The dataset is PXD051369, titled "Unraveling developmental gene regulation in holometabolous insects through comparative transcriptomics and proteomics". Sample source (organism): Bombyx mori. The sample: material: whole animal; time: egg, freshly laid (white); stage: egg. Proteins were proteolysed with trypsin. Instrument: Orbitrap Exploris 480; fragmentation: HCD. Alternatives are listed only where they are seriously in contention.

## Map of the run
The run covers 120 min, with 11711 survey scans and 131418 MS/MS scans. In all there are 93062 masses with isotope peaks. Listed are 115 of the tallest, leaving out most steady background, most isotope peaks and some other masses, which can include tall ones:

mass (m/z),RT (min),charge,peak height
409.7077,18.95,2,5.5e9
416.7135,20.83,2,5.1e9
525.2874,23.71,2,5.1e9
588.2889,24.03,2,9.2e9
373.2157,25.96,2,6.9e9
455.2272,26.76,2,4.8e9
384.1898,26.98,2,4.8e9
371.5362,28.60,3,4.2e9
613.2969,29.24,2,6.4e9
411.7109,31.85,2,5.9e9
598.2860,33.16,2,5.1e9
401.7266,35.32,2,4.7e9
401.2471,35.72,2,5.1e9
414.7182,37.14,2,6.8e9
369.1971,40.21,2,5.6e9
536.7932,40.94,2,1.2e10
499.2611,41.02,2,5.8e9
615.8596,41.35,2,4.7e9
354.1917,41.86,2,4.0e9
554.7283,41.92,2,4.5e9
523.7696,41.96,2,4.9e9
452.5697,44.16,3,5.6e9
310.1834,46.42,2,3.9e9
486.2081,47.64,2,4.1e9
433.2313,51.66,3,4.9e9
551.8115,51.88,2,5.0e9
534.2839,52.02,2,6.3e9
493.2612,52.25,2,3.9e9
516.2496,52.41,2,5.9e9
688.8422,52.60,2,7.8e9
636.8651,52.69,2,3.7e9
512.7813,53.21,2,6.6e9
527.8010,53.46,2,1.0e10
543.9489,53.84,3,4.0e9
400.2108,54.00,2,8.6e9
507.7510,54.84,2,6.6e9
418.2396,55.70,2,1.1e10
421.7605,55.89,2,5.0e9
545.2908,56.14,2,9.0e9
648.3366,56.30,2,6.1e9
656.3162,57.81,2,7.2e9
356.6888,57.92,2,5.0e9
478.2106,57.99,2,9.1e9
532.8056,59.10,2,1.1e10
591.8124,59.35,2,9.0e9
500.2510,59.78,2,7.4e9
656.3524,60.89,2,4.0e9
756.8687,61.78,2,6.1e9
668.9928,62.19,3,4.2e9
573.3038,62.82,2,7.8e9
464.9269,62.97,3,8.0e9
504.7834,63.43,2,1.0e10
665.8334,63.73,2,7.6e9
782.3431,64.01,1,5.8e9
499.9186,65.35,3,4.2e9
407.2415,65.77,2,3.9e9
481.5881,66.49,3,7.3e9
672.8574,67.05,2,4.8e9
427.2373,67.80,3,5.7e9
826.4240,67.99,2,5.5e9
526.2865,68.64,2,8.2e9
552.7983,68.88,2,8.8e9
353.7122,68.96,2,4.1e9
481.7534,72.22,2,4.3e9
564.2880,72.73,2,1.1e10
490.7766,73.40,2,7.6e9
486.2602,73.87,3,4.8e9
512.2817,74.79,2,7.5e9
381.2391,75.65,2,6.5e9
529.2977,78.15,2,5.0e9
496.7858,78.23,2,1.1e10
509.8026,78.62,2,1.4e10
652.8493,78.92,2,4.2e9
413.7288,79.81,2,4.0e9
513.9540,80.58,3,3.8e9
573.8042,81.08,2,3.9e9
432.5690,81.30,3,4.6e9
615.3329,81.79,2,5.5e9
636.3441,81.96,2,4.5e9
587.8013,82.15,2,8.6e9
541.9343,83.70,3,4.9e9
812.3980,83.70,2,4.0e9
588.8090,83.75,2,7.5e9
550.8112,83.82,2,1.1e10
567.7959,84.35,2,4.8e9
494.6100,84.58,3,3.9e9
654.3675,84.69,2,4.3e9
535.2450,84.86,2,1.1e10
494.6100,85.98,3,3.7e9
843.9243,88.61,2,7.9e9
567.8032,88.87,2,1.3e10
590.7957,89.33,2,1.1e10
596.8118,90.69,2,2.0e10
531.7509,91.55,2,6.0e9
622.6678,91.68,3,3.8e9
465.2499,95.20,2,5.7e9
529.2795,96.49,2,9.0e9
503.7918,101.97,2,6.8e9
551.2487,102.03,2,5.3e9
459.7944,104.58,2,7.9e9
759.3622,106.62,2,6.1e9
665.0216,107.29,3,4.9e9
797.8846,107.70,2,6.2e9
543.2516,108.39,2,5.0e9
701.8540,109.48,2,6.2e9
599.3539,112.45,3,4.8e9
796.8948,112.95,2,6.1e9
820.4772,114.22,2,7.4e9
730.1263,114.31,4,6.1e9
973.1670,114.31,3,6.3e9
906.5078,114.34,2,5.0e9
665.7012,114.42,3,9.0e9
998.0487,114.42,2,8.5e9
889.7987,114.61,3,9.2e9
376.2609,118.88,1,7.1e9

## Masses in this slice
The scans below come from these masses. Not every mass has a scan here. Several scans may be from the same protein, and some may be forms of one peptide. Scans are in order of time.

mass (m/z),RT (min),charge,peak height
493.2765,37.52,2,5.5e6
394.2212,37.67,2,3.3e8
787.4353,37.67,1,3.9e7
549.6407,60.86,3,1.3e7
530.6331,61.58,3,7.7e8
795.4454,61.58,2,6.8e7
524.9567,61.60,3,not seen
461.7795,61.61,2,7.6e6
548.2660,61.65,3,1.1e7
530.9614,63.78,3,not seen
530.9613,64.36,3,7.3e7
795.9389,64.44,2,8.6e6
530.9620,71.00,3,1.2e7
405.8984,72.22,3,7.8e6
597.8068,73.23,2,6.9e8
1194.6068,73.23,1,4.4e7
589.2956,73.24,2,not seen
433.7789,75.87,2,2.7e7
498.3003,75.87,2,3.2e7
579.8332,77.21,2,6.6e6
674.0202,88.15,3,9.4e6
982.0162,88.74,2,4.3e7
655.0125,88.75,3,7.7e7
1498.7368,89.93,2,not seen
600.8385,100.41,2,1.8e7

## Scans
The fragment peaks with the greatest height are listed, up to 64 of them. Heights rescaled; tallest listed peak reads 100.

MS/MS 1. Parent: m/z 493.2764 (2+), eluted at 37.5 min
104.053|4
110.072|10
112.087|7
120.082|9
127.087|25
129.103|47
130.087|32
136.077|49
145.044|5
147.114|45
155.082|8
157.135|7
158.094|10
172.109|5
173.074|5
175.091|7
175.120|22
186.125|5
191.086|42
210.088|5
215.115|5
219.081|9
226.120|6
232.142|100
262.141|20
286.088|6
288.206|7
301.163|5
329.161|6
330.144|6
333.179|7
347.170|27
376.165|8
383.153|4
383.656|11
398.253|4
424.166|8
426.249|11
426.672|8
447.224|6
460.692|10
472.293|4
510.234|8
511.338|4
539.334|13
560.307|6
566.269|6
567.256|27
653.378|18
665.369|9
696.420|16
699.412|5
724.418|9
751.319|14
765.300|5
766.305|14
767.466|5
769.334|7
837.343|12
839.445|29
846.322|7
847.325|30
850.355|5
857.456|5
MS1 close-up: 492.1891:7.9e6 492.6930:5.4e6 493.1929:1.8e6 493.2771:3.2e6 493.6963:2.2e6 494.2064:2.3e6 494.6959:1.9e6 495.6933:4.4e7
Marked peaks: y1 +K = 147.114, y2 +D = 262.141, y3 +A = 333.179, y4 +N = 447.224, y5 +L = 560.307, b3 +[Acetyl]-RNI = 426.249, b4 +L = 539.334, b5 +N = 653.378, b6 +A = 724.418, b7 +D = 839.445, y1-18 = 129.103, y1-17 = 130.087, a3 = 398.253, a4 = 511.338, a6 = 696.420, R-17 immonium = 112.087
Top candidate: [Acetyl]-RNILNADK (confidence 0.80); else something else (confidence 0.20)
Protein: Apolipophorins (A0A8R2AKU9), if the peptide is right

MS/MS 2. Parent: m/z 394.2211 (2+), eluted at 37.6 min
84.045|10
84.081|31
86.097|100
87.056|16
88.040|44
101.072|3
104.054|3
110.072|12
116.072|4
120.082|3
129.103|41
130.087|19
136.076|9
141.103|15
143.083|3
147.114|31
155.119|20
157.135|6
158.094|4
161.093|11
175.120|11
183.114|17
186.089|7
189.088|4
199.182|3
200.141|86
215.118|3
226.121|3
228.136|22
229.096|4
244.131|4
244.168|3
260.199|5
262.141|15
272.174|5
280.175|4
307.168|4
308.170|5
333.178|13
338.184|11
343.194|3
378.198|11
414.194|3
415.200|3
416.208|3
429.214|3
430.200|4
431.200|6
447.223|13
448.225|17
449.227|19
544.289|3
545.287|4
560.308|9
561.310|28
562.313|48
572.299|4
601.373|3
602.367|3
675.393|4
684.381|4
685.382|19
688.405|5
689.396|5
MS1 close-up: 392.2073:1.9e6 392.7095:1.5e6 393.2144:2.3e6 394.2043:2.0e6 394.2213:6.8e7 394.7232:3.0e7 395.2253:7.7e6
Marked peaks: y1 +K = 147.114, y2 +D = 262.141, y3 +A = 333.178, y4 +N = 447.223, y5 +L = 560.308, b2 +NI = 228.136, y1-18 = 129.103, y1-17 = 130.087, y2-18 = 244.131, y4-18 = 429.214, y4-17 = 430.200, a1 = 87.056, a2 = 200.141, K-17 immonium = 84.081, L/I immonium = 86.097, D immonium = 88.040
Top candidate: NILNADK (confidence 0.99)
Protein: Apolipophorins (A0A8R2AKU9)

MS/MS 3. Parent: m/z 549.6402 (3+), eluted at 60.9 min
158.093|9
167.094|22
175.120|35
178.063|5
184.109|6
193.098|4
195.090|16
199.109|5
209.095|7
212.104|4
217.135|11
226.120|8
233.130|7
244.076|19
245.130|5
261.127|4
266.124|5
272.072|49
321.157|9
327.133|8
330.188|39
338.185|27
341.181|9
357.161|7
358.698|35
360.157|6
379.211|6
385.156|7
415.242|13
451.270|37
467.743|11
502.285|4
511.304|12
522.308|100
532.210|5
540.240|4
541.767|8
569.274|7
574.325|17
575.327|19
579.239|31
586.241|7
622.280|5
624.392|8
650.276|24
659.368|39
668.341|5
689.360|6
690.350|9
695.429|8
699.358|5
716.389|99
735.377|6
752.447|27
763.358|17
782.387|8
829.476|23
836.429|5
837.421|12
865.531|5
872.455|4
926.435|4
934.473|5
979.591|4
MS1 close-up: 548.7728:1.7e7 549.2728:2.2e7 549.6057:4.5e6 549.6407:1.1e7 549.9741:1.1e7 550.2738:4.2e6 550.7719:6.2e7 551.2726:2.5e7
Marked peaks: y4 = 511.304, y5 +I = 624.392, y6 +A = 695.429, y7 +G = 752.447, y8 +L = 865.531, y9 +N = 979.591, b5 = 569.274, b6 +V = 668.341, b7 +N = 782.387, b2-17 = 226.120, b9-18 = 934.473, b9-18^2 = 467.743
Top candidate: NKPNDVNLGAIGH[Carbamidomethyl]LK (confidence 0.35); else NKPNDVNLGAIGHLK[Carbamidomethyl] (confidence 0.05); else something else (confidence 0.60)
The fragments leave the site open.
Protein: Apolipophorins (A0A8R2AKU9), if the peptide is right

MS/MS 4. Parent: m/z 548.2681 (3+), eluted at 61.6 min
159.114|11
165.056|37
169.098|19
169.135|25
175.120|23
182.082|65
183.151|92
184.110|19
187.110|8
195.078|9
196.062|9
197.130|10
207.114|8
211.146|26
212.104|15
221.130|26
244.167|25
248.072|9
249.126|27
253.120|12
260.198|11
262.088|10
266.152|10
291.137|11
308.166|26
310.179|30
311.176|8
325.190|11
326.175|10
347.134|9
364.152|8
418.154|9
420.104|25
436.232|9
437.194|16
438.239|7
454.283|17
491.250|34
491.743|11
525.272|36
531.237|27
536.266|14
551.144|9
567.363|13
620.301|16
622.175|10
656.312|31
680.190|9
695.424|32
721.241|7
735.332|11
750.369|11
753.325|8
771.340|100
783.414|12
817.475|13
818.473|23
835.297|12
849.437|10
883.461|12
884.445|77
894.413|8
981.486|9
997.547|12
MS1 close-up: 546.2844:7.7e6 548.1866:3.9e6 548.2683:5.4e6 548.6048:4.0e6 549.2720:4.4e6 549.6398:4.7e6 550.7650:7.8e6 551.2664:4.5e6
Marked peaks: y2 +LK = 260.198, y4 +GH = 454.283, y5 +I = 567.363, y7 +GA = 695.424, b5 = 622.175, b6 +V = 721.241, b7 +N = 835.297, b7^2 = 418.154, b4-18 = 436.232
Top candidate: NKPNDVNLGAIGHLK with an iron(III) ion in place of three protons (+52.911 Da) (unlocalised) (confidence 0.40); else something else (confidence 0.60)
Protein: Apolipophorins (A0A8R2AKU9), if the peptide is right

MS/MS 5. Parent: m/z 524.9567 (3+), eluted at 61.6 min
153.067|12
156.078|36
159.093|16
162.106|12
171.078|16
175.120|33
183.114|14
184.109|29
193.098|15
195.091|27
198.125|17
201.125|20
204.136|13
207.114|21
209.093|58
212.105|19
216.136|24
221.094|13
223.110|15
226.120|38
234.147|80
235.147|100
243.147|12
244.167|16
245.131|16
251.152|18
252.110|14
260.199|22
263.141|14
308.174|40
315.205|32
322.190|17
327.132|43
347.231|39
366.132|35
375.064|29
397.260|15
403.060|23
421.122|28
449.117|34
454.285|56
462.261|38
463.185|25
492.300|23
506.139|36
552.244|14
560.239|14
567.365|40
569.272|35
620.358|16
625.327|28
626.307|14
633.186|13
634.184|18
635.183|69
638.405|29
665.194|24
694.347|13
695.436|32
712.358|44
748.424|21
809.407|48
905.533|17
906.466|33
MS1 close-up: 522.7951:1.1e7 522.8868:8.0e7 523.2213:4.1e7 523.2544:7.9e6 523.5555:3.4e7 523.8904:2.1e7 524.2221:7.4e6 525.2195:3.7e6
Marked peaks: y2 +LK = 260.199, y3 +H = 397.260, y4 +G = 454.285, y5 +I = 567.365, y6 +A = 638.405, y7 +G = 695.436, y9 +N[Ammonia-loss]L = 905.533, b2 +NK = 243.147, b5 +PND = 569.272, b2-17 = 226.120, b3-18 = 322.190, b5-17 = 552.244
Top candidate: NKPNDVN[Ammonia-loss]LGAIGHLK (confidence 0.70); else something else (confidence 0.30)
Protein: Apolipophorins (A0A8R2AKU9), if the peptide is right

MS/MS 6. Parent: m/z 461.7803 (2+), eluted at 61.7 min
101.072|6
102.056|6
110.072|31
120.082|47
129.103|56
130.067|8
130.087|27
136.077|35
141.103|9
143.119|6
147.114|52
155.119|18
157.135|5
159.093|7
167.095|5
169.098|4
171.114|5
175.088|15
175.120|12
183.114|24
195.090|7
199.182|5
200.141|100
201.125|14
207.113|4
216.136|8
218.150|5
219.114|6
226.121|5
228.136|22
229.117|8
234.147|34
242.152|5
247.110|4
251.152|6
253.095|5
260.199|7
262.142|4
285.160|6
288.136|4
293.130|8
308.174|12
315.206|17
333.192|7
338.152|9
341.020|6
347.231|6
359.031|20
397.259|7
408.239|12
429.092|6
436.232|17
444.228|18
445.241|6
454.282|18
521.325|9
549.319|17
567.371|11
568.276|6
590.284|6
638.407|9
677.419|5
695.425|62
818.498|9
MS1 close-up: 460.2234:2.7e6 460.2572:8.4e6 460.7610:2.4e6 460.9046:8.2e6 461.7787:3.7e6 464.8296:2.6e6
Marked peaks: y1 +K = 147.114, y2 +L = 260.199, y3 +H = 397.259, y4 +G = 454.282, y5 +I = 567.371, y6 +A = 638.407, y7 +G = 695.425, b2 +NL = 228.136, b3 +G = 285.160, y1-18 = 129.103, y1-17 = 130.087, a2 = 200.141, internal-LGA = 242.152, internal-IGH = 308.174, H immonium = 110.072
Top candidate: NLGAIGHLK (confidence 0.99)
Protein: Apolipophorins (A0A8R2AKU9)

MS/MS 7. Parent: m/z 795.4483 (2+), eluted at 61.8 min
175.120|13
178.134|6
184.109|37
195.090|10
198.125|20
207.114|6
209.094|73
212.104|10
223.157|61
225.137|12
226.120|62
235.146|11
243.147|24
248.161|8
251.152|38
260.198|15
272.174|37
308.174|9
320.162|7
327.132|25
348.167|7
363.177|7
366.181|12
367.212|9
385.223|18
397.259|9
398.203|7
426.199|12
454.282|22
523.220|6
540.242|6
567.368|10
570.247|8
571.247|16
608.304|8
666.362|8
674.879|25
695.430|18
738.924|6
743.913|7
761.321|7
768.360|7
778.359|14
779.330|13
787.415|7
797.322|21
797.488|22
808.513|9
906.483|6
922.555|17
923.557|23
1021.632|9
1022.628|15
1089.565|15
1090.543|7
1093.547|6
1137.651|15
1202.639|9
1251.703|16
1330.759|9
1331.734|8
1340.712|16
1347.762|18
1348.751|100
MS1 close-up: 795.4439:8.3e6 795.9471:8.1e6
Compared with scan 6, this peptide measures about 667.34 Da heavier. The two peak together, so the shorter may have broken off the longer in the ion source. Shared peaks include that scan's y2, y3, y4, y5 and y7.
Marked peaks: y2 +LK = 260.198, y3 +H = 397.259, y4 +G = 454.282, y5 +I = 567.368, y7 +GA = 695.430, y8 +L = 808.513, y9 +N = 922.555, y10 +V = 1021.632, y13 +PND = 1347.762, b2 +NK = 243.147, b2-18 = 225.137, b2-17 = 226.120, internal-IGH = 308.174, internal-PND = 327.132, internal-PNDV = 426.199
Top candidate: NKPNDVNLGAIGHLK (confidence 0.99)
Protein: Apolipophorins (A0A8R2AKU9)

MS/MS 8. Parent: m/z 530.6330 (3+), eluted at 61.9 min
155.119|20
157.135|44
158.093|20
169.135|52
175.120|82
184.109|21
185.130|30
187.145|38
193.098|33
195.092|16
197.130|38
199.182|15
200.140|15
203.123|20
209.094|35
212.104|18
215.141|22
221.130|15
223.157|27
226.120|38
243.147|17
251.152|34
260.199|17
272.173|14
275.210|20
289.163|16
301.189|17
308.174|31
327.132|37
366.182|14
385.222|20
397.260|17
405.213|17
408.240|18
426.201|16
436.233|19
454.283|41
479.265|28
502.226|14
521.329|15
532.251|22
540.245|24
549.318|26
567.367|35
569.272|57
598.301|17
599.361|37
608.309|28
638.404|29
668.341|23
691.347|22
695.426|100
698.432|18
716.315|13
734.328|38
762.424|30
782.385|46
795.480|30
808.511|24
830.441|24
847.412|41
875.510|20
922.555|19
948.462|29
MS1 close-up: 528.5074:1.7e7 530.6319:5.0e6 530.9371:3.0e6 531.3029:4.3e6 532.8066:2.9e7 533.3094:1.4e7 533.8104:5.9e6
The same neutral mass as scan 7, at another charge and at about the same time. Shared peaks include that scan's b2, y2, y3, y4, y5, y7, y8 and y9.
Marked peaks: y2 +LK = 260.199, y3 +H = 397.260, y4 +G = 454.283, y5 +I = 567.367, y6 +A = 638.404, y7 +G = 695.426, y8 +L = 808.511, y9 +N = 922.555, b2 +NK = 243.147, b5 +PND = 569.272, b6 +V = 668.341, b7 +N = 782.385, b2-17 = 226.120, b4-18 = 436.233, internal-IGH = 308.174, internal-PND = 327.132, internal-PNDV = 426.201, internal-PNDVN = 540.245
Top candidate: NKPNDVNLGAIGHLK (confidence 0.99)
Protein: Apolipophorins (A0A8R2AKU9)

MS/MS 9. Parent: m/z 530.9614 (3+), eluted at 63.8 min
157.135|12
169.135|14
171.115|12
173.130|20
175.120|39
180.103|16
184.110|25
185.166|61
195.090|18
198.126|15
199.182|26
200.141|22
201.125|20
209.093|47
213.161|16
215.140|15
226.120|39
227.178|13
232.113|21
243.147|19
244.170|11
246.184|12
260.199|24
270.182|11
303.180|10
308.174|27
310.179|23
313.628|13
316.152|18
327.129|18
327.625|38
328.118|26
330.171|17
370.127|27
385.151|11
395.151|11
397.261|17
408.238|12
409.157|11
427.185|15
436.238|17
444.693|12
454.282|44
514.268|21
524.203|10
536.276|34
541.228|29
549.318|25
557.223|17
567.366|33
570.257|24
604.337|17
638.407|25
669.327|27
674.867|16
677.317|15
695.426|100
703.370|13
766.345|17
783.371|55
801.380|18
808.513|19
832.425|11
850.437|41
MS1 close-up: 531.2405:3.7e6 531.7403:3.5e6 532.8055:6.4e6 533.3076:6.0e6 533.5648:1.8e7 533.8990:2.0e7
Against scan 7, this peptide measures about 0.98 Da heavier. Recurring here: that scan's b2, y2, y3, y4, y5, y7 and y8.
Marked peaks: y2 +LK = 260.199, y3 +H = 397.261, y4 +G = 454.282, y5 +I = 567.366, y6 +A = 638.407, y7 +G = 695.426, y8 +L = 808.513, y13^2 = 674.867, b2 +NK = 243.147, b5 +PN[Deamidated]D = 570.257, b6 +V = 669.327, b7 +N = 783.371, b2-17 = 226.120, b7-17 = 766.345, internal-IGH = 308.174, internal-PN[Deamidated]D = 328.118, internal-PN[Deamidated]DV = 427.185, internal-PN[Deamidated]DVN = 541.228
Top candidate: NKPN[Deamidated]DVNLGAIGHLK (confidence 0.95)
Protein: Apolipophorins (A0A8R2AKU9)

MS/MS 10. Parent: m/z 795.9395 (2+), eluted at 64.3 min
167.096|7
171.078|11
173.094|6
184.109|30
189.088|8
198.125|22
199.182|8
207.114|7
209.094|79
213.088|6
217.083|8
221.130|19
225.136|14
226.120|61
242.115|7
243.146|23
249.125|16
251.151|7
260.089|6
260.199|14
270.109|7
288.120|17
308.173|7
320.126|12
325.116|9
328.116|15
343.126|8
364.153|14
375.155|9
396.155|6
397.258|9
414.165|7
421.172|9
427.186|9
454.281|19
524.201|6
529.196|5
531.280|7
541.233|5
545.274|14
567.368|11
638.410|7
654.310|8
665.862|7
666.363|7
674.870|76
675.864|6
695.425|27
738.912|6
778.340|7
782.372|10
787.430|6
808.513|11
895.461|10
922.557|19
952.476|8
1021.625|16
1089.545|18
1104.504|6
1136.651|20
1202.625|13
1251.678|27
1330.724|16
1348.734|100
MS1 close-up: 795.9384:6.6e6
Same neutral mass as scan 9, in a different charge state and at about the same time. Shared peaks include scan 9's y2, y3, y4, y5, y6, y7, y8 and y13^2.
Marked peaks: y2 +LK = 260.199, y3 +H = 397.258, y4 +G = 454.281, y5 +I = 567.368, y6 +A = 638.410, y7 +G = 695.425, y8 +L = 808.513, y9 +N = 922.557, y10 +V = 1021.625, y11 +D = 1136.651, y12 +N[Deamidated] = 1251.678, y13 +P = 1348.734, y13^2 = 674.870, y14^2 +K = 738.912, b2 +NK = 243.146, y13-18 = 1330.724, y13-18^2 = 665.862, y13-17^2 = 666.363, b2-18 = 225.136, b2-17 = 226.120, parent-17^2 = 787.430, internal-PN[Deamidated] = 213.088, internal-HL = 251.151, internal-IGH = 308.173, internal-PN[Deamidated]D = 328.116, internal-PN[Deamidated]DV = 427.186, internal-PN[Deamidated]DVN = 541.233, internal-PN[Deamidated]DVNL = 654.310
Top candidate: NKPN[Deamidated]DVNLGAIGHLK (confidence 0.99)
Protein: Apolipophorins (A0A8R2AKU9)

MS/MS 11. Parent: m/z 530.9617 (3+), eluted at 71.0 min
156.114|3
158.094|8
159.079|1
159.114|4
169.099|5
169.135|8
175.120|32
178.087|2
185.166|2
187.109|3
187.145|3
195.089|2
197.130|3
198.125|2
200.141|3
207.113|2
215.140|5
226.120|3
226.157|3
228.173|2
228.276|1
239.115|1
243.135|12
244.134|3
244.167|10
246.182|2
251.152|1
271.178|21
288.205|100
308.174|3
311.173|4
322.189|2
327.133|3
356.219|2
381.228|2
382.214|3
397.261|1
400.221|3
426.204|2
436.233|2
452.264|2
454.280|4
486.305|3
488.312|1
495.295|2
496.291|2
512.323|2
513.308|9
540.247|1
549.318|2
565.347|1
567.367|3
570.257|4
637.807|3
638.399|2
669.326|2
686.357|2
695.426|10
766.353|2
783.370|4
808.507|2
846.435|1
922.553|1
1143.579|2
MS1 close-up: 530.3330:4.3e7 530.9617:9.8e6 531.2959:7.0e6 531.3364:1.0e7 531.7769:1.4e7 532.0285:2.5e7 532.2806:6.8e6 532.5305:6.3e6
Same precursor as scan 9, but 7 min later. A modification may sit on another residue here, which would move the fragments between the two sites. Shared peaks include that scan's b6, b7, y3, y4, y5, y6, y7 and y8.
Marked peaks: y3 +HLK = 397.261, y4 +G = 454.280, y5 +I = 567.367, y6 +A = 638.399, y7 +G = 695.426, y8 +L = 808.507, y9 +N = 922.553, b2 +N[Deamidated]K = 244.134, b5 +PND = 570.257, b6 +V = 669.326, b7 +N = 783.370, b2-18 = 226.120
Top candidate: N[Deamidated]KPNDVNLGAIGHLK (confidence 0.55); else NKPN[Deamidated]DVNLGAIGHLK (confidence 0.30); else something else (confidence 0.15)
The fragments leave the site open.
Protein: Apolipophorins (A0A8R2AKU9)

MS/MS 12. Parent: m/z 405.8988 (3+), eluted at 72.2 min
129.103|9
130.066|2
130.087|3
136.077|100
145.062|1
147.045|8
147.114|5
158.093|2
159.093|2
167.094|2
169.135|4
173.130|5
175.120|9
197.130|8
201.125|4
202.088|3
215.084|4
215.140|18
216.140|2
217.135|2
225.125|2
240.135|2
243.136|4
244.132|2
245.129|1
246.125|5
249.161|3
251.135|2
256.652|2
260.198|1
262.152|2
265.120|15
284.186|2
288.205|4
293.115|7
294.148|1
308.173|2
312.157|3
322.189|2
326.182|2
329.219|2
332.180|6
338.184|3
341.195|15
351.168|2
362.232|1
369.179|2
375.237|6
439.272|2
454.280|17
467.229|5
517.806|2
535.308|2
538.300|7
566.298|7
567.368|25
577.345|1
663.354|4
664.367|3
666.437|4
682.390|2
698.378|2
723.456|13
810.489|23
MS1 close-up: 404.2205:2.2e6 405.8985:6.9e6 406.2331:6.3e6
Marked peaks: y1 +K = 147.114, y2 +H[Carbamidomethyl] = 341.195, y3 +L = 454.280, y4 +L = 567.368, y4^2 = 284.186, y5 +V = 666.437, y6 +G = 723.456, y6^2 = 362.232, y7 +S = 810.489, b2 +YE = 293.115, y1-18 = 129.103, y1-17 = 130.087, y9-18^2 = 517.806, a2 = 265.120, internal-SG = 145.062, internal-LS-28 = 173.130, internal-LS = 201.125, internal-EL-28 = 215.140, internal-EL-18 = 225.125, internal-EL = 243.136, internal-SGV = 244.132, internal-LH[Carbamidomethyl] = 308.173, Y immonium = 136.077
Top candidate: YELSGVLLH[Carbamidomethyl]K (confidence 0.90)
Protein: Apolipophorins (A0A8R2AKU9)

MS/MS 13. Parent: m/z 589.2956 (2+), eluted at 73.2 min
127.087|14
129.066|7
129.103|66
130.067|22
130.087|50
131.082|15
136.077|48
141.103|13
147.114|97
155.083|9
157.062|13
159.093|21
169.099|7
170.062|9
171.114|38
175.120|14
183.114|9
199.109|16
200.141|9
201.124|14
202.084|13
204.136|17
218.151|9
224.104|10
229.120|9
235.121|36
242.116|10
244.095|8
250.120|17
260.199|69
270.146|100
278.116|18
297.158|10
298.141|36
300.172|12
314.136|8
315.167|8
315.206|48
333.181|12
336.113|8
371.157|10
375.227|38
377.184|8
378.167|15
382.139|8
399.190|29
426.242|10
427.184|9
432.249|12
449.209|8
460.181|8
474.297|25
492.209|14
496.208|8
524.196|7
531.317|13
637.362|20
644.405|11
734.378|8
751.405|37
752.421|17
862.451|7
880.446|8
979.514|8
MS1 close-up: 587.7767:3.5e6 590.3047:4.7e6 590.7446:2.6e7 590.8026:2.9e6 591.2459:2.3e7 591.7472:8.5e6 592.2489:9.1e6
Marked peaks: y1 +K = 147.114, y2 +I = 260.199, y3 +D = 375.227, y4 +V = 474.297, y5 +Y = 637.362, y6 +N = 751.405, y7 +E = 880.446, b3 +SN[Ammonia-loss]L = 298.141, b4 +E = 427.184, y1-18 = 129.103, y1-17 = 130.087, y6-17 = 734.378, a2 = 157.062, a3 = 270.146, a4 = 399.190, internal-DI-28 = 201.124, internal-DI = 229.120, internal-EN = 244.095, internal-NY-28 = 250.120, internal-NY = 278.116, internal-NYV = 377.184, internal-YVD = 378.167, internal-NYVD = 492.209, Y immonium = 136.077
Top candidate: SN[Ammonia-loss]LENYVDIK (confidence 0.35); else something else (confidence 0.65)
Protein: Apolipophorins (A0A8R2AKU9), if the peptide is right

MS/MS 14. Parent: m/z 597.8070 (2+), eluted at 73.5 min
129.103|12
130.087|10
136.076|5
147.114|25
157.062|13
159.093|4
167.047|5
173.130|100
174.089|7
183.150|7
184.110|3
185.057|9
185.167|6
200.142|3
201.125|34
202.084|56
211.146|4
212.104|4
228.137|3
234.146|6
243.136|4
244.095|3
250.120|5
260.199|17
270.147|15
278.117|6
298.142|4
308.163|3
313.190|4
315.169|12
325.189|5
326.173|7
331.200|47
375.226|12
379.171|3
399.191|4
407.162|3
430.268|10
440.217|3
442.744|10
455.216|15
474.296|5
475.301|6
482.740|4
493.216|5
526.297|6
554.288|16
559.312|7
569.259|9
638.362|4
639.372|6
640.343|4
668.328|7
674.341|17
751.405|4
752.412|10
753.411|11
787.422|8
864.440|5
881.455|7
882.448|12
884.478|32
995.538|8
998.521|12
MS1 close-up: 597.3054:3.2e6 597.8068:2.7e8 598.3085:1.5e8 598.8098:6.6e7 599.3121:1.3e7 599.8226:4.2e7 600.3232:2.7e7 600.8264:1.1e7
Marked peaks: y1 +K = 147.114, y2 +I = 260.199, y3 +D = 375.226, y4 +V = 474.296, y6 +NY = 751.405, y9^2 +NLE = 554.288, b2 +SN = 202.084, b3 +L = 315.169, y1-18 = 129.103, y1-17 = 130.087, b2-17 = 185.057, b3-17 = 298.142, a2 = 174.089, internal-ENY = 407.162, Y immonium = 136.076
Top candidate: SNLENYVDIK (confidence 0.99)
Protein: Apolipophorins (A0A8R2AKU9)

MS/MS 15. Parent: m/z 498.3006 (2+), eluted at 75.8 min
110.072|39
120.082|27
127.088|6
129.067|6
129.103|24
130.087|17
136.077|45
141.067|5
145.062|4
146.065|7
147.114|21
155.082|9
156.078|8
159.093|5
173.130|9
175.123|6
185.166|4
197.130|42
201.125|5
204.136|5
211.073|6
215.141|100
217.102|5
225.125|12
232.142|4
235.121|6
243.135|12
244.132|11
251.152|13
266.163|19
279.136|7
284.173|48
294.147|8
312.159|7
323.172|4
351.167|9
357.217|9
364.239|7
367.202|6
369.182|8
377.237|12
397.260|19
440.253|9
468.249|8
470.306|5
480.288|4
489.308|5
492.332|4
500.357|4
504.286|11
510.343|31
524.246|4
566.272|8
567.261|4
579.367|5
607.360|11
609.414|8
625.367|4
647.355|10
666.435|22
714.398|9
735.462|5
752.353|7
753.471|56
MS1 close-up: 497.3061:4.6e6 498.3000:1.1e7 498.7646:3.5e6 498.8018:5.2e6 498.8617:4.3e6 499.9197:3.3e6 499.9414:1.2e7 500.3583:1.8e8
Marked peaks: y1 +K = 147.114, y2 +H = 284.173, y3 +L = 397.260, y4 +L = 510.343, y5 +V = 609.414, y6 +G = 666.435, y7 +S = 753.471, y7^2 = 377.237, b2 +EL = 243.135, y1-18 = 129.103, y1-17 = 130.087, y2-18 = 266.163, y4-18 = 492.332, y7-18 = 735.462, b2-18 = 225.125, b3-18 = 312.159, b4-18 = 369.182, b5-18 = 468.249, a2 = 215.141, internal-SG = 145.062, internal-LS-28 = 173.130, internal-LS = 201.125, internal-SGV = 244.132, internal-LH = 251.152, internal-LSGV = 357.217, internal-LLH = 364.239, H immonium = 110.072
Top candidate: ELSGVLLHK (confidence 0.99)
Protein: Apolipophorins (A0A8R2AKU9)

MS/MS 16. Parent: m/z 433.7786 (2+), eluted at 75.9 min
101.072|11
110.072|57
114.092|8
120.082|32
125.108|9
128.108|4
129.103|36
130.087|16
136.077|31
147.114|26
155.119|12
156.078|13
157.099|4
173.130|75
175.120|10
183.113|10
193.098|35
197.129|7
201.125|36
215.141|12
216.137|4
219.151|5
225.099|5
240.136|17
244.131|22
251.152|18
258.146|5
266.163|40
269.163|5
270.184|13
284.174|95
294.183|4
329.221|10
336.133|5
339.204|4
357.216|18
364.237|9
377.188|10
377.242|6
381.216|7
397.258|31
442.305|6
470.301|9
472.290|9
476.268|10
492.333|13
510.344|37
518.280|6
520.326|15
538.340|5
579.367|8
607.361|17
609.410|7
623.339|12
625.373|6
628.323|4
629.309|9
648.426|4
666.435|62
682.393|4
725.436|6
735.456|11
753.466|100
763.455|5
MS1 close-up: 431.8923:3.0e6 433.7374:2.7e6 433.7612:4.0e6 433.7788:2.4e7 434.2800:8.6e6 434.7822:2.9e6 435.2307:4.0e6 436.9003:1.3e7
Compared with scan 15, this peptide measures about 129.04 Da lighter. The two peak together, so the shorter may have broken off the longer in the ion source. The peaks in common include scan 15's y1, y2, y3, y4, y5, y6 and y7.
Marked peaks: y1 +K = 147.114, y2 +H = 284.174, y3 +L = 397.258, y4 +L = 510.344, y5 +V = 609.410, y6 +G = 666.435, y7 +S = 753.466, b2 +LS = 201.125, b3 +G = 258.146, b4 +V = 357.216, b5 +L = 470.301, y1-18 = 129.103, y1-17 = 130.087, y2-18 = 266.163, y4-18 = 492.333, y7-18 = 735.456, b2-18 = 183.113, b3-18 = 240.136, b4-18 = 339.204, a2 = 173.130, a4 = 329.221, a5 = 442.305, internal-GV = 157.099, internal-SGV = 244.131, internal-LH = 251.152, internal-GVL = 270.184, internal-LLH = 364.237, H immonium = 110.072
Top candidate: LSGVLLHK (confidence 0.99)
Protein: Apolipophorins (A0A8R2AKU9)

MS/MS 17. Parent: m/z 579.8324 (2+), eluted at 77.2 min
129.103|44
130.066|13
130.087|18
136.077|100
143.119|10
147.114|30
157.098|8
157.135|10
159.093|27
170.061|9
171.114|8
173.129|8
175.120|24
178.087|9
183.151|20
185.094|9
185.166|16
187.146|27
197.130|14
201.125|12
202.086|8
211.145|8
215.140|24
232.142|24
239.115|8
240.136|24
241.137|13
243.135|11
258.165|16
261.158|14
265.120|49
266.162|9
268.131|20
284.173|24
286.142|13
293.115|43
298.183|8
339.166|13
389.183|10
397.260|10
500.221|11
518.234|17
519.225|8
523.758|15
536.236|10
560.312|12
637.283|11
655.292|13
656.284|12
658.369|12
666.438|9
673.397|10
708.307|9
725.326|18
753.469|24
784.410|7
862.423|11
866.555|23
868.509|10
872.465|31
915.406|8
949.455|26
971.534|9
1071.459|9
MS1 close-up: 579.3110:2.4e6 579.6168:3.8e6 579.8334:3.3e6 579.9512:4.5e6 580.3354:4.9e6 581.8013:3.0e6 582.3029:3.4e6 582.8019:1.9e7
Compared with scan 12, the neutral mass is about 57.02 Da lighter. Shared peaks include that scan's b2 and y1. Shifted by that mass: that scan's y2 to 284.173, y3 to 397.260, y6 to 666.438, y7 to 753.469.
Marked peaks: y1 +K = 147.114, y2 +H = 284.173, y3 +L = 397.260, y6 +GVL = 666.438, y7 +S = 753.469, y8 +L = 866.555, b2 +YE = 293.115, y1-18 = 129.103, y1-17 = 130.087, y2-18 = 266.162, a2 = 265.120, Y immonium = 136.077
Top candidate: YELSGVLLHK (confidence 0.99)
Protein: Apolipophorins (A0A8R2AKU9)

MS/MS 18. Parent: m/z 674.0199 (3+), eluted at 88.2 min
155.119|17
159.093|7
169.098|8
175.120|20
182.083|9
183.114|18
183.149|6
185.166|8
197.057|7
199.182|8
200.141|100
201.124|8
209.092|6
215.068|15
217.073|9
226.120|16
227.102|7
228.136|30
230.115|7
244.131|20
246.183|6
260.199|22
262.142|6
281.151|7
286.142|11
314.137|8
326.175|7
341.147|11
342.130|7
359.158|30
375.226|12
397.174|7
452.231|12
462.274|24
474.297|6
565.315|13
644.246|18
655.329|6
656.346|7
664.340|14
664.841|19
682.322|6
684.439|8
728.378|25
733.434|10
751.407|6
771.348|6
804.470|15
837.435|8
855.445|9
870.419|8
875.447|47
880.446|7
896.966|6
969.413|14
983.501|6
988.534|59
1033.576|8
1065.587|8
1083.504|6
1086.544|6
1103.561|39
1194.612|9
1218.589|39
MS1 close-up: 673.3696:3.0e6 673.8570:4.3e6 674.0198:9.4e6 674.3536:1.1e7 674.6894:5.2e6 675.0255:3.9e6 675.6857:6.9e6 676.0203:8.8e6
Marked peaks: y2 +IK = 260.199, y3 +D = 375.226, y4 +V = 474.297, y6 +NY = 751.407, y7 +E = 880.446, y10 +SNL = 1194.612, y15^2 = 896.966, b2 +NI = 228.136, a2 = 200.141
Top candidate: NILNADK[Carbamidomethyl]SNLENYVDIK (confidence 0.30); else something else (confidence 0.70)
Protein: Apolipophorins (A0A8R2AKU9), if the peptide is right

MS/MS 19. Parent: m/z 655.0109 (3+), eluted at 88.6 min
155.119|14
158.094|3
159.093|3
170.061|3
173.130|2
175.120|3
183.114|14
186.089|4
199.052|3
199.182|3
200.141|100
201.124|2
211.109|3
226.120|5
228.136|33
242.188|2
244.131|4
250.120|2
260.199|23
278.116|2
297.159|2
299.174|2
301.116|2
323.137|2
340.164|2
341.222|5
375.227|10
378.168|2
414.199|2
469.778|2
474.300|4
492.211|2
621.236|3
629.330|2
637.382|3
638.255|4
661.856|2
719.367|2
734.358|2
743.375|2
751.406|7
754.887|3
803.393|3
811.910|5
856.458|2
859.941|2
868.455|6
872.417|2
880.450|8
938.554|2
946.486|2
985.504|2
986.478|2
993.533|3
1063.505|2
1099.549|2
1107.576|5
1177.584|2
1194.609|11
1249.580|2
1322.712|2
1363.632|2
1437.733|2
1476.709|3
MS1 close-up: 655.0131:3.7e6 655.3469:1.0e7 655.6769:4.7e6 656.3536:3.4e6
Compared with scan 14, this peptide measures about 768.41 Da heavier. Shared peaks include that scan's y2, y3, y4 and y6.
Marked peaks: y2 +IK = 260.199, y3 +D = 375.227, y4 +V = 474.300, y6 +NY = 751.406, y7 +E = 880.450, y8 +L = 993.533, y9 +N = 1107.576, y10 +S = 1194.609, y11 +K = 1322.712, y11^2 = 661.856, y12 +D = 1437.733, y12^2 = 719.367, y13^2 +A = 754.887, y14^2 +N = 811.910, y15^2 +L = 868.455, b2 +NI = 228.136, b3 +L = 341.222, b8 = 856.458, y2-18 = 242.188, y10-17 = 1177.584, y14-17^2 = 803.393, y15-17^2 = 859.941, b2-17 = 211.109, a2 = 200.141, internal-NA-28 = 158.094, internal-NA = 186.089, internal-DK = 244.131, internal-NY-28 = 250.120, internal-NY = 278.116, internal-LNA = 299.174, internal-NAD = 301.116, internal-YVD = 378.168, internal-LNAD = 414.199, internal-NYVD = 492.211
Top candidate: NILNADKSNLENYVDIK (confidence 0.99)
Protein: Apolipophorins (A0A8R2AKU9)

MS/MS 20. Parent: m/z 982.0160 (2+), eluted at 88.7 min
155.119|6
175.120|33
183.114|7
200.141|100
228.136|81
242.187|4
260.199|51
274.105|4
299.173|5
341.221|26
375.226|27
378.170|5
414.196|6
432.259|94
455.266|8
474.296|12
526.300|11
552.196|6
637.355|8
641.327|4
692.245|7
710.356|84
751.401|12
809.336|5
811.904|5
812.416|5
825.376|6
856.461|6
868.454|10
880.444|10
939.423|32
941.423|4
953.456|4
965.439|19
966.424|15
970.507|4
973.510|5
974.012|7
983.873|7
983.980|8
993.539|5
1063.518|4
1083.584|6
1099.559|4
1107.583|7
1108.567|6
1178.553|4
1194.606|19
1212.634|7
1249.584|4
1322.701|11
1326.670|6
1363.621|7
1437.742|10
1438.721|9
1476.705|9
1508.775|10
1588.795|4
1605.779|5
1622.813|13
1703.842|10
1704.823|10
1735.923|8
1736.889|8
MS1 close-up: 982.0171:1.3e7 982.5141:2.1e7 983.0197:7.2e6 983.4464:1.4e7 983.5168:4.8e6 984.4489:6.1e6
The same neutral mass as scan 19, at another charge and at about the same time. The peaks in common include that scan's y7, y8, y9, y10, y11, y12, y14^2 and y15^2.
Marked peaks: y2 +IK = 260.199, y3 +D = 375.226, y4 +V = 474.296, y5 +Y = 637.355, y6 +N = 751.401, y7 +E = 880.444, y8 +L = 993.539, y9 +N = 1107.583, y10 +S = 1194.606, y11 +K = 1322.701, y12 +D = 1437.742, y13 +A = 1508.775, y14 +N = 1622.813, y14^2 = 811.904, y15 +L = 1735.923, y15^2 = 868.454, b2 +NI = 228.136, b3 +L = 341.221, b4 +N = 455.266, b5 +A = 526.300, b6 +D = 641.327, b8 +KS = 856.461, b9 +N = 970.507, b10 +L = 1083.584, b11 +E = 1212.634, b12 +N = 1326.670, b14 +YV = 1588.795, b15 +D = 1703.842, y2-18 = 242.187, y12-18^2 = 710.356, y14-17 = 1605.779, b9-17 = 953.456, a2 = 200.141, parent-17^2 = 973.510, internal-LNA = 299.173, internal-YVD = 378.170, parent-17^2+i = 974.012
Top candidate: NILNADKSNLENYVDIK (confidence 0.99)
Protein: Apolipophorins (A0A8R2AKU9)

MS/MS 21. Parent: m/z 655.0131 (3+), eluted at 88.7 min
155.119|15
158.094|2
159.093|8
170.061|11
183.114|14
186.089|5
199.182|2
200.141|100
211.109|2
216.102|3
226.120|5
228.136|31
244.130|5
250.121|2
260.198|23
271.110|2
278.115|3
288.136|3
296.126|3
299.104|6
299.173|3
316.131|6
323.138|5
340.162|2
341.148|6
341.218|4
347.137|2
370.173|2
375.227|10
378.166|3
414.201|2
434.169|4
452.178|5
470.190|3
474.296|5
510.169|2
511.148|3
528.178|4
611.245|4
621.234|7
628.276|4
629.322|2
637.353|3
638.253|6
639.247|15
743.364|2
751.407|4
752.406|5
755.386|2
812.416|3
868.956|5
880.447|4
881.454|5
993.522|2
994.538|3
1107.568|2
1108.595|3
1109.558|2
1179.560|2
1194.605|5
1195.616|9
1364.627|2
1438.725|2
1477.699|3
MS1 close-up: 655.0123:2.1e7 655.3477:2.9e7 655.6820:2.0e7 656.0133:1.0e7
The same neutral mass as scan 20, in a different charge state and at about the same time. Shared peaks include scan 20's y3, y4, y5, y6, y7, y8, y9 and y10.
Marked peaks: y2 +IK = 260.198, y3 +D = 375.227, y4 +V = 474.296, y5 +Y = 637.353, y6 +N = 751.407, y7 +E = 880.447, y8 +L = 993.522, y9 +N = 1107.568, y10 +S = 1194.605, b2 +NI = 228.136, b3 +L = 341.218, b2-17 = 211.109, b7-17 = 752.406, b11-17 = 1195.616, a2 = 200.141, internal-NA-28 = 158.094, internal-NA = 186.089, internal-DK = 244.130, internal-NY-28 = 250.121, internal-NY = 278.115, internal-LNA = 299.173, internal-YVD = 378.166, internal-LNAD = 414.201
Top candidate: NILNADKSNLENYVDIK (confidence 0.99)
Protein: Apolipophorins (A0A8R2AKU9)

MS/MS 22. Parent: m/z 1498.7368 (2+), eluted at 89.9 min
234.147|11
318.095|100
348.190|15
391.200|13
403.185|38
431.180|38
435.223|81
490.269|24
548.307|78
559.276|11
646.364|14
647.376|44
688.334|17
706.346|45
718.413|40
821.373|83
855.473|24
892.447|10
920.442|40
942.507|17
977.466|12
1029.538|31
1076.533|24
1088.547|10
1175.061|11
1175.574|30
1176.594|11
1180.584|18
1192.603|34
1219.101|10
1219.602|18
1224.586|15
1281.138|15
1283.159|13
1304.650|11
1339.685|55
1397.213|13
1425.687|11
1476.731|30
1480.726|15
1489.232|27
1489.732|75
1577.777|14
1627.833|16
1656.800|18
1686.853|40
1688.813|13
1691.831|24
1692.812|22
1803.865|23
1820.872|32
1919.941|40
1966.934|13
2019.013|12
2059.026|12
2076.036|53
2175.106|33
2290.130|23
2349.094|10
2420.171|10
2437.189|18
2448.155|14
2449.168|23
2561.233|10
Marked peaks: y2 +SK = 234.147, y3 +N = 348.190, y4 +S = 435.223, y5 +I = 548.307, y6 +V = 647.376, y7 +A = 718.413, y8 +H = 855.473, y9 +S = 942.507, y10 +S = 1029.538, y11 +Y = 1192.603, y12 +F = 1339.685, y13 +H = 1476.731, y14 +T = 1577.777, y15 +N = 1691.831, y16 +E = 1820.872, y17 +V = 1919.941, y18 +V = 2019.013, y19 +G = 2076.036, y20 +V = 2175.106, y21 +D = 2290.130, y22 +F = 2437.189, y22^2 = 1219.101, y23^2 +K = 1283.159, y25^2 +DI = 1397.213, b3 +SDD = 318.095, b4 +I = 431.180, b5 +K = 559.276, b6 +F = 706.346, b7 +D = 821.373, b8 +V = 920.442, b9 +G = 977.466, b10 +V = 1076.533, b12 +VE = 1304.650, b15 +NTH = 1656.800, b16 +F = 1803.865, b17 +Y = 1966.934, b21 = 2349.094, b21^2 = 1175.061, b22 +V = 2448.155, b22^2 = 1224.586, b23 +I = 2561.233, b23^2 = 1281.138, y11-17 = 1175.574, y22-17 = 2420.171, b6-18 = 688.334, a4 = 403.185, a8 = 892.447, parent-18^2 = 1489.232, parent-17^2 = 1489.732, internal-KFD = 391.200, internal-KFDV = 490.269, y22^2+i = 1219.602, b22+i = 2449.168
Top candidate: SDDIKFDVGVVENTHFYSSHAVISNSK as its M+1 isotope (confidence 0.99)
Protein: Apolipophorins (A0A8R2AKU9)

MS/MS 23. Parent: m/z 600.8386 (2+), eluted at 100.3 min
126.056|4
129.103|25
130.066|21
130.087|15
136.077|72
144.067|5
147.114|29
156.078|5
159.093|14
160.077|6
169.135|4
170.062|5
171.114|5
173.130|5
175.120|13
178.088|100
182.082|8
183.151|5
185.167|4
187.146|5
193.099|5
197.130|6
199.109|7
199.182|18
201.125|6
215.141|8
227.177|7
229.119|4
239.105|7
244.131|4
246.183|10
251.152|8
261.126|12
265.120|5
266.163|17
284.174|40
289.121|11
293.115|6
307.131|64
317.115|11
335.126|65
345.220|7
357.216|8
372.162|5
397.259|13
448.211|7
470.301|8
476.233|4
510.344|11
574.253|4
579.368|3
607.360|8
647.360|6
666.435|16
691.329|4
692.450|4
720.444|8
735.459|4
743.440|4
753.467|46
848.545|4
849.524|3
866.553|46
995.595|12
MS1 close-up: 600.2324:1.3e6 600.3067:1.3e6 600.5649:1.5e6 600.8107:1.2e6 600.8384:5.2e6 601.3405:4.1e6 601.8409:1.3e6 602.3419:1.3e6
Relative to scan 17, this peptide measures about 42.01 Da heavier. Shared peaks include that scan's y1, y2, y3, y6, y7 and y8. Shifted by that mass: that scan's b2 to 335.126.
Marked peaks: y1 +K = 147.114, y2 +H = 284.174, y3 +L = 397.259, y4 +L = 510.344, y6 +GV = 666.435, y7 +S = 753.467, y8 +L = 866.553, y9 +E = 995.595, b2 +[Acetyl]-YE = 335.126, b3 +L = 448.211, b6 +SGV = 691.329, y1-18 = 129.103, y1-17 = 130.087, y2-18 = 266.163, y7-18 = 735.459, y8-18 = 848.545, y8-17 = 849.524, b2-18 = 317.115, b5-18 = 574.253, a1 = 178.088, a2 = 307.131, internal-LS-28 = 173.130, internal-LL-28 = 199.182, internal-LS = 201.125, internal-LL = 227.177, internal-SGV = 244.131, internal-LH = 251.152, internal-LSGV = 357.216, Y immonium = 136.077
Top candidate: [Acetyl]-YELSGVLLHK (confidence 0.85); else something else (confidence 0.15)
Protein: Apolipophorins (A0A8R2AKU9)

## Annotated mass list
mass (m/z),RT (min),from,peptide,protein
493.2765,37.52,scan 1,[Acetyl]-RNILNADK (uncertain),"Apolipophorins (A0A8R2AKU9), if the peptide is right"
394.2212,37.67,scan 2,NILNADK,Apolipophorins (A0A8R2AKU9)
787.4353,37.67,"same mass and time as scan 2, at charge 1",NILNADK,Apolipophorins (A0A8R2AKU9)
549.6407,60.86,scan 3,NKPNDVNLGAIGH[Carbamidomethyl]LK (only a guess),"Apolipophorins (A0A8R2AKU9), if the peptide is right"
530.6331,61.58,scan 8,NKPNDVNLGAIGHLK,Apolipophorins (A0A8R2AKU9)
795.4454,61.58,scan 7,NKPNDVNLGAIGHLK,Apolipophorins (A0A8R2AKU9)
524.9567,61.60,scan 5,NKPNDVN[Ammonia-loss]LGAIGHLK (uncertain),"Apolipophorins (A0A8R2AKU9), if the peptide is right"
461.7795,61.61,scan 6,NLGAIGHLK,Apolipophorins (A0A8R2AKU9)
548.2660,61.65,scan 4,NKPNDVNLGAIGHLK with an iron(III) ion in place of three protons (+52.911 Da); the site is not settled (only a guess),"Apolipophorins (A0A8R2AKU9), if the peptide is right"
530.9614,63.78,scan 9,NKPN[Deamidated]DVNLGAIGHLK,Apolipophorins (A0A8R2AKU9)
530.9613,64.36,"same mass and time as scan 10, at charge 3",NKPN[Deamidated]DVNLGAIGHLK,Apolipophorins (A0A8R2AKU9)
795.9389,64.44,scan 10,NKPN[Deamidated]DVNLGAIGHLK,Apolipophorins (A0A8R2AKU9)
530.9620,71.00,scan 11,N[Deamidated]KPNDVNLGAIGHLK (site uncertain),Apolipophorins (A0A8R2AKU9)
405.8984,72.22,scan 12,YELSGVLLH[Carbamidomethyl]K,Apolipophorins (A0A8R2AKU9)
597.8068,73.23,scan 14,SNLENYVDIK,Apolipophorins (A0A8R2AKU9)
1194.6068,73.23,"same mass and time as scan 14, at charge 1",SNLENYVDIK,Apolipophorins (A0A8R2AKU9)
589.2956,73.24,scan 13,SN[Ammonia-loss]LENYVDIK (only a guess),"Apolipophorins (A0A8R2AKU9), if the peptide is right"
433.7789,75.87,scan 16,LSGVLLHK,Apolipophorins (A0A8R2AKU9)
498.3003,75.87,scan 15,ELSGVLLHK,Apolipophorins (A0A8R2AKU9)
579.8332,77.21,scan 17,YELSGVLLHK,Apolipophorins (A0A8R2AKU9)
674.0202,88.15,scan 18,NILNADK[Carbamidomethyl]SNLENYVDIK (only a guess),"Apolipophorins (A0A8R2AKU9), if the peptide is right"
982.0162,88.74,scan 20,NILNADKSNLENYVDIK,Apolipophorins (A0A8R2AKU9)
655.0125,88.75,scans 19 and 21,NILNADKSNLENYVDIK,Apolipophorins (A0A8R2AKU9)
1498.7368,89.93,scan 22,SDDIKFDVGVVENTHFYSSHAVISNSK as its M+1 isotope,Apolipophorins (A0A8R2AKU9)
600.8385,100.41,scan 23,[Acetyl]-YELSGVLLHK,Apolipophorins (A0A8R2AKU9)

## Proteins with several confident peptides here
- Scans 2, 6, 7, 8, 9, 10, 11, 12, 14, 15, 16, 17, 19, 20, 21, 22 and 23: 9 peptides of Apolipophorins (A0A8R2AKU9). These scans cover residues 1324-1340, 1345-1369 and 1376-1402 of its 3314 residues. Scans 1, 3, 4, 5, 13 and 18 may belong here too.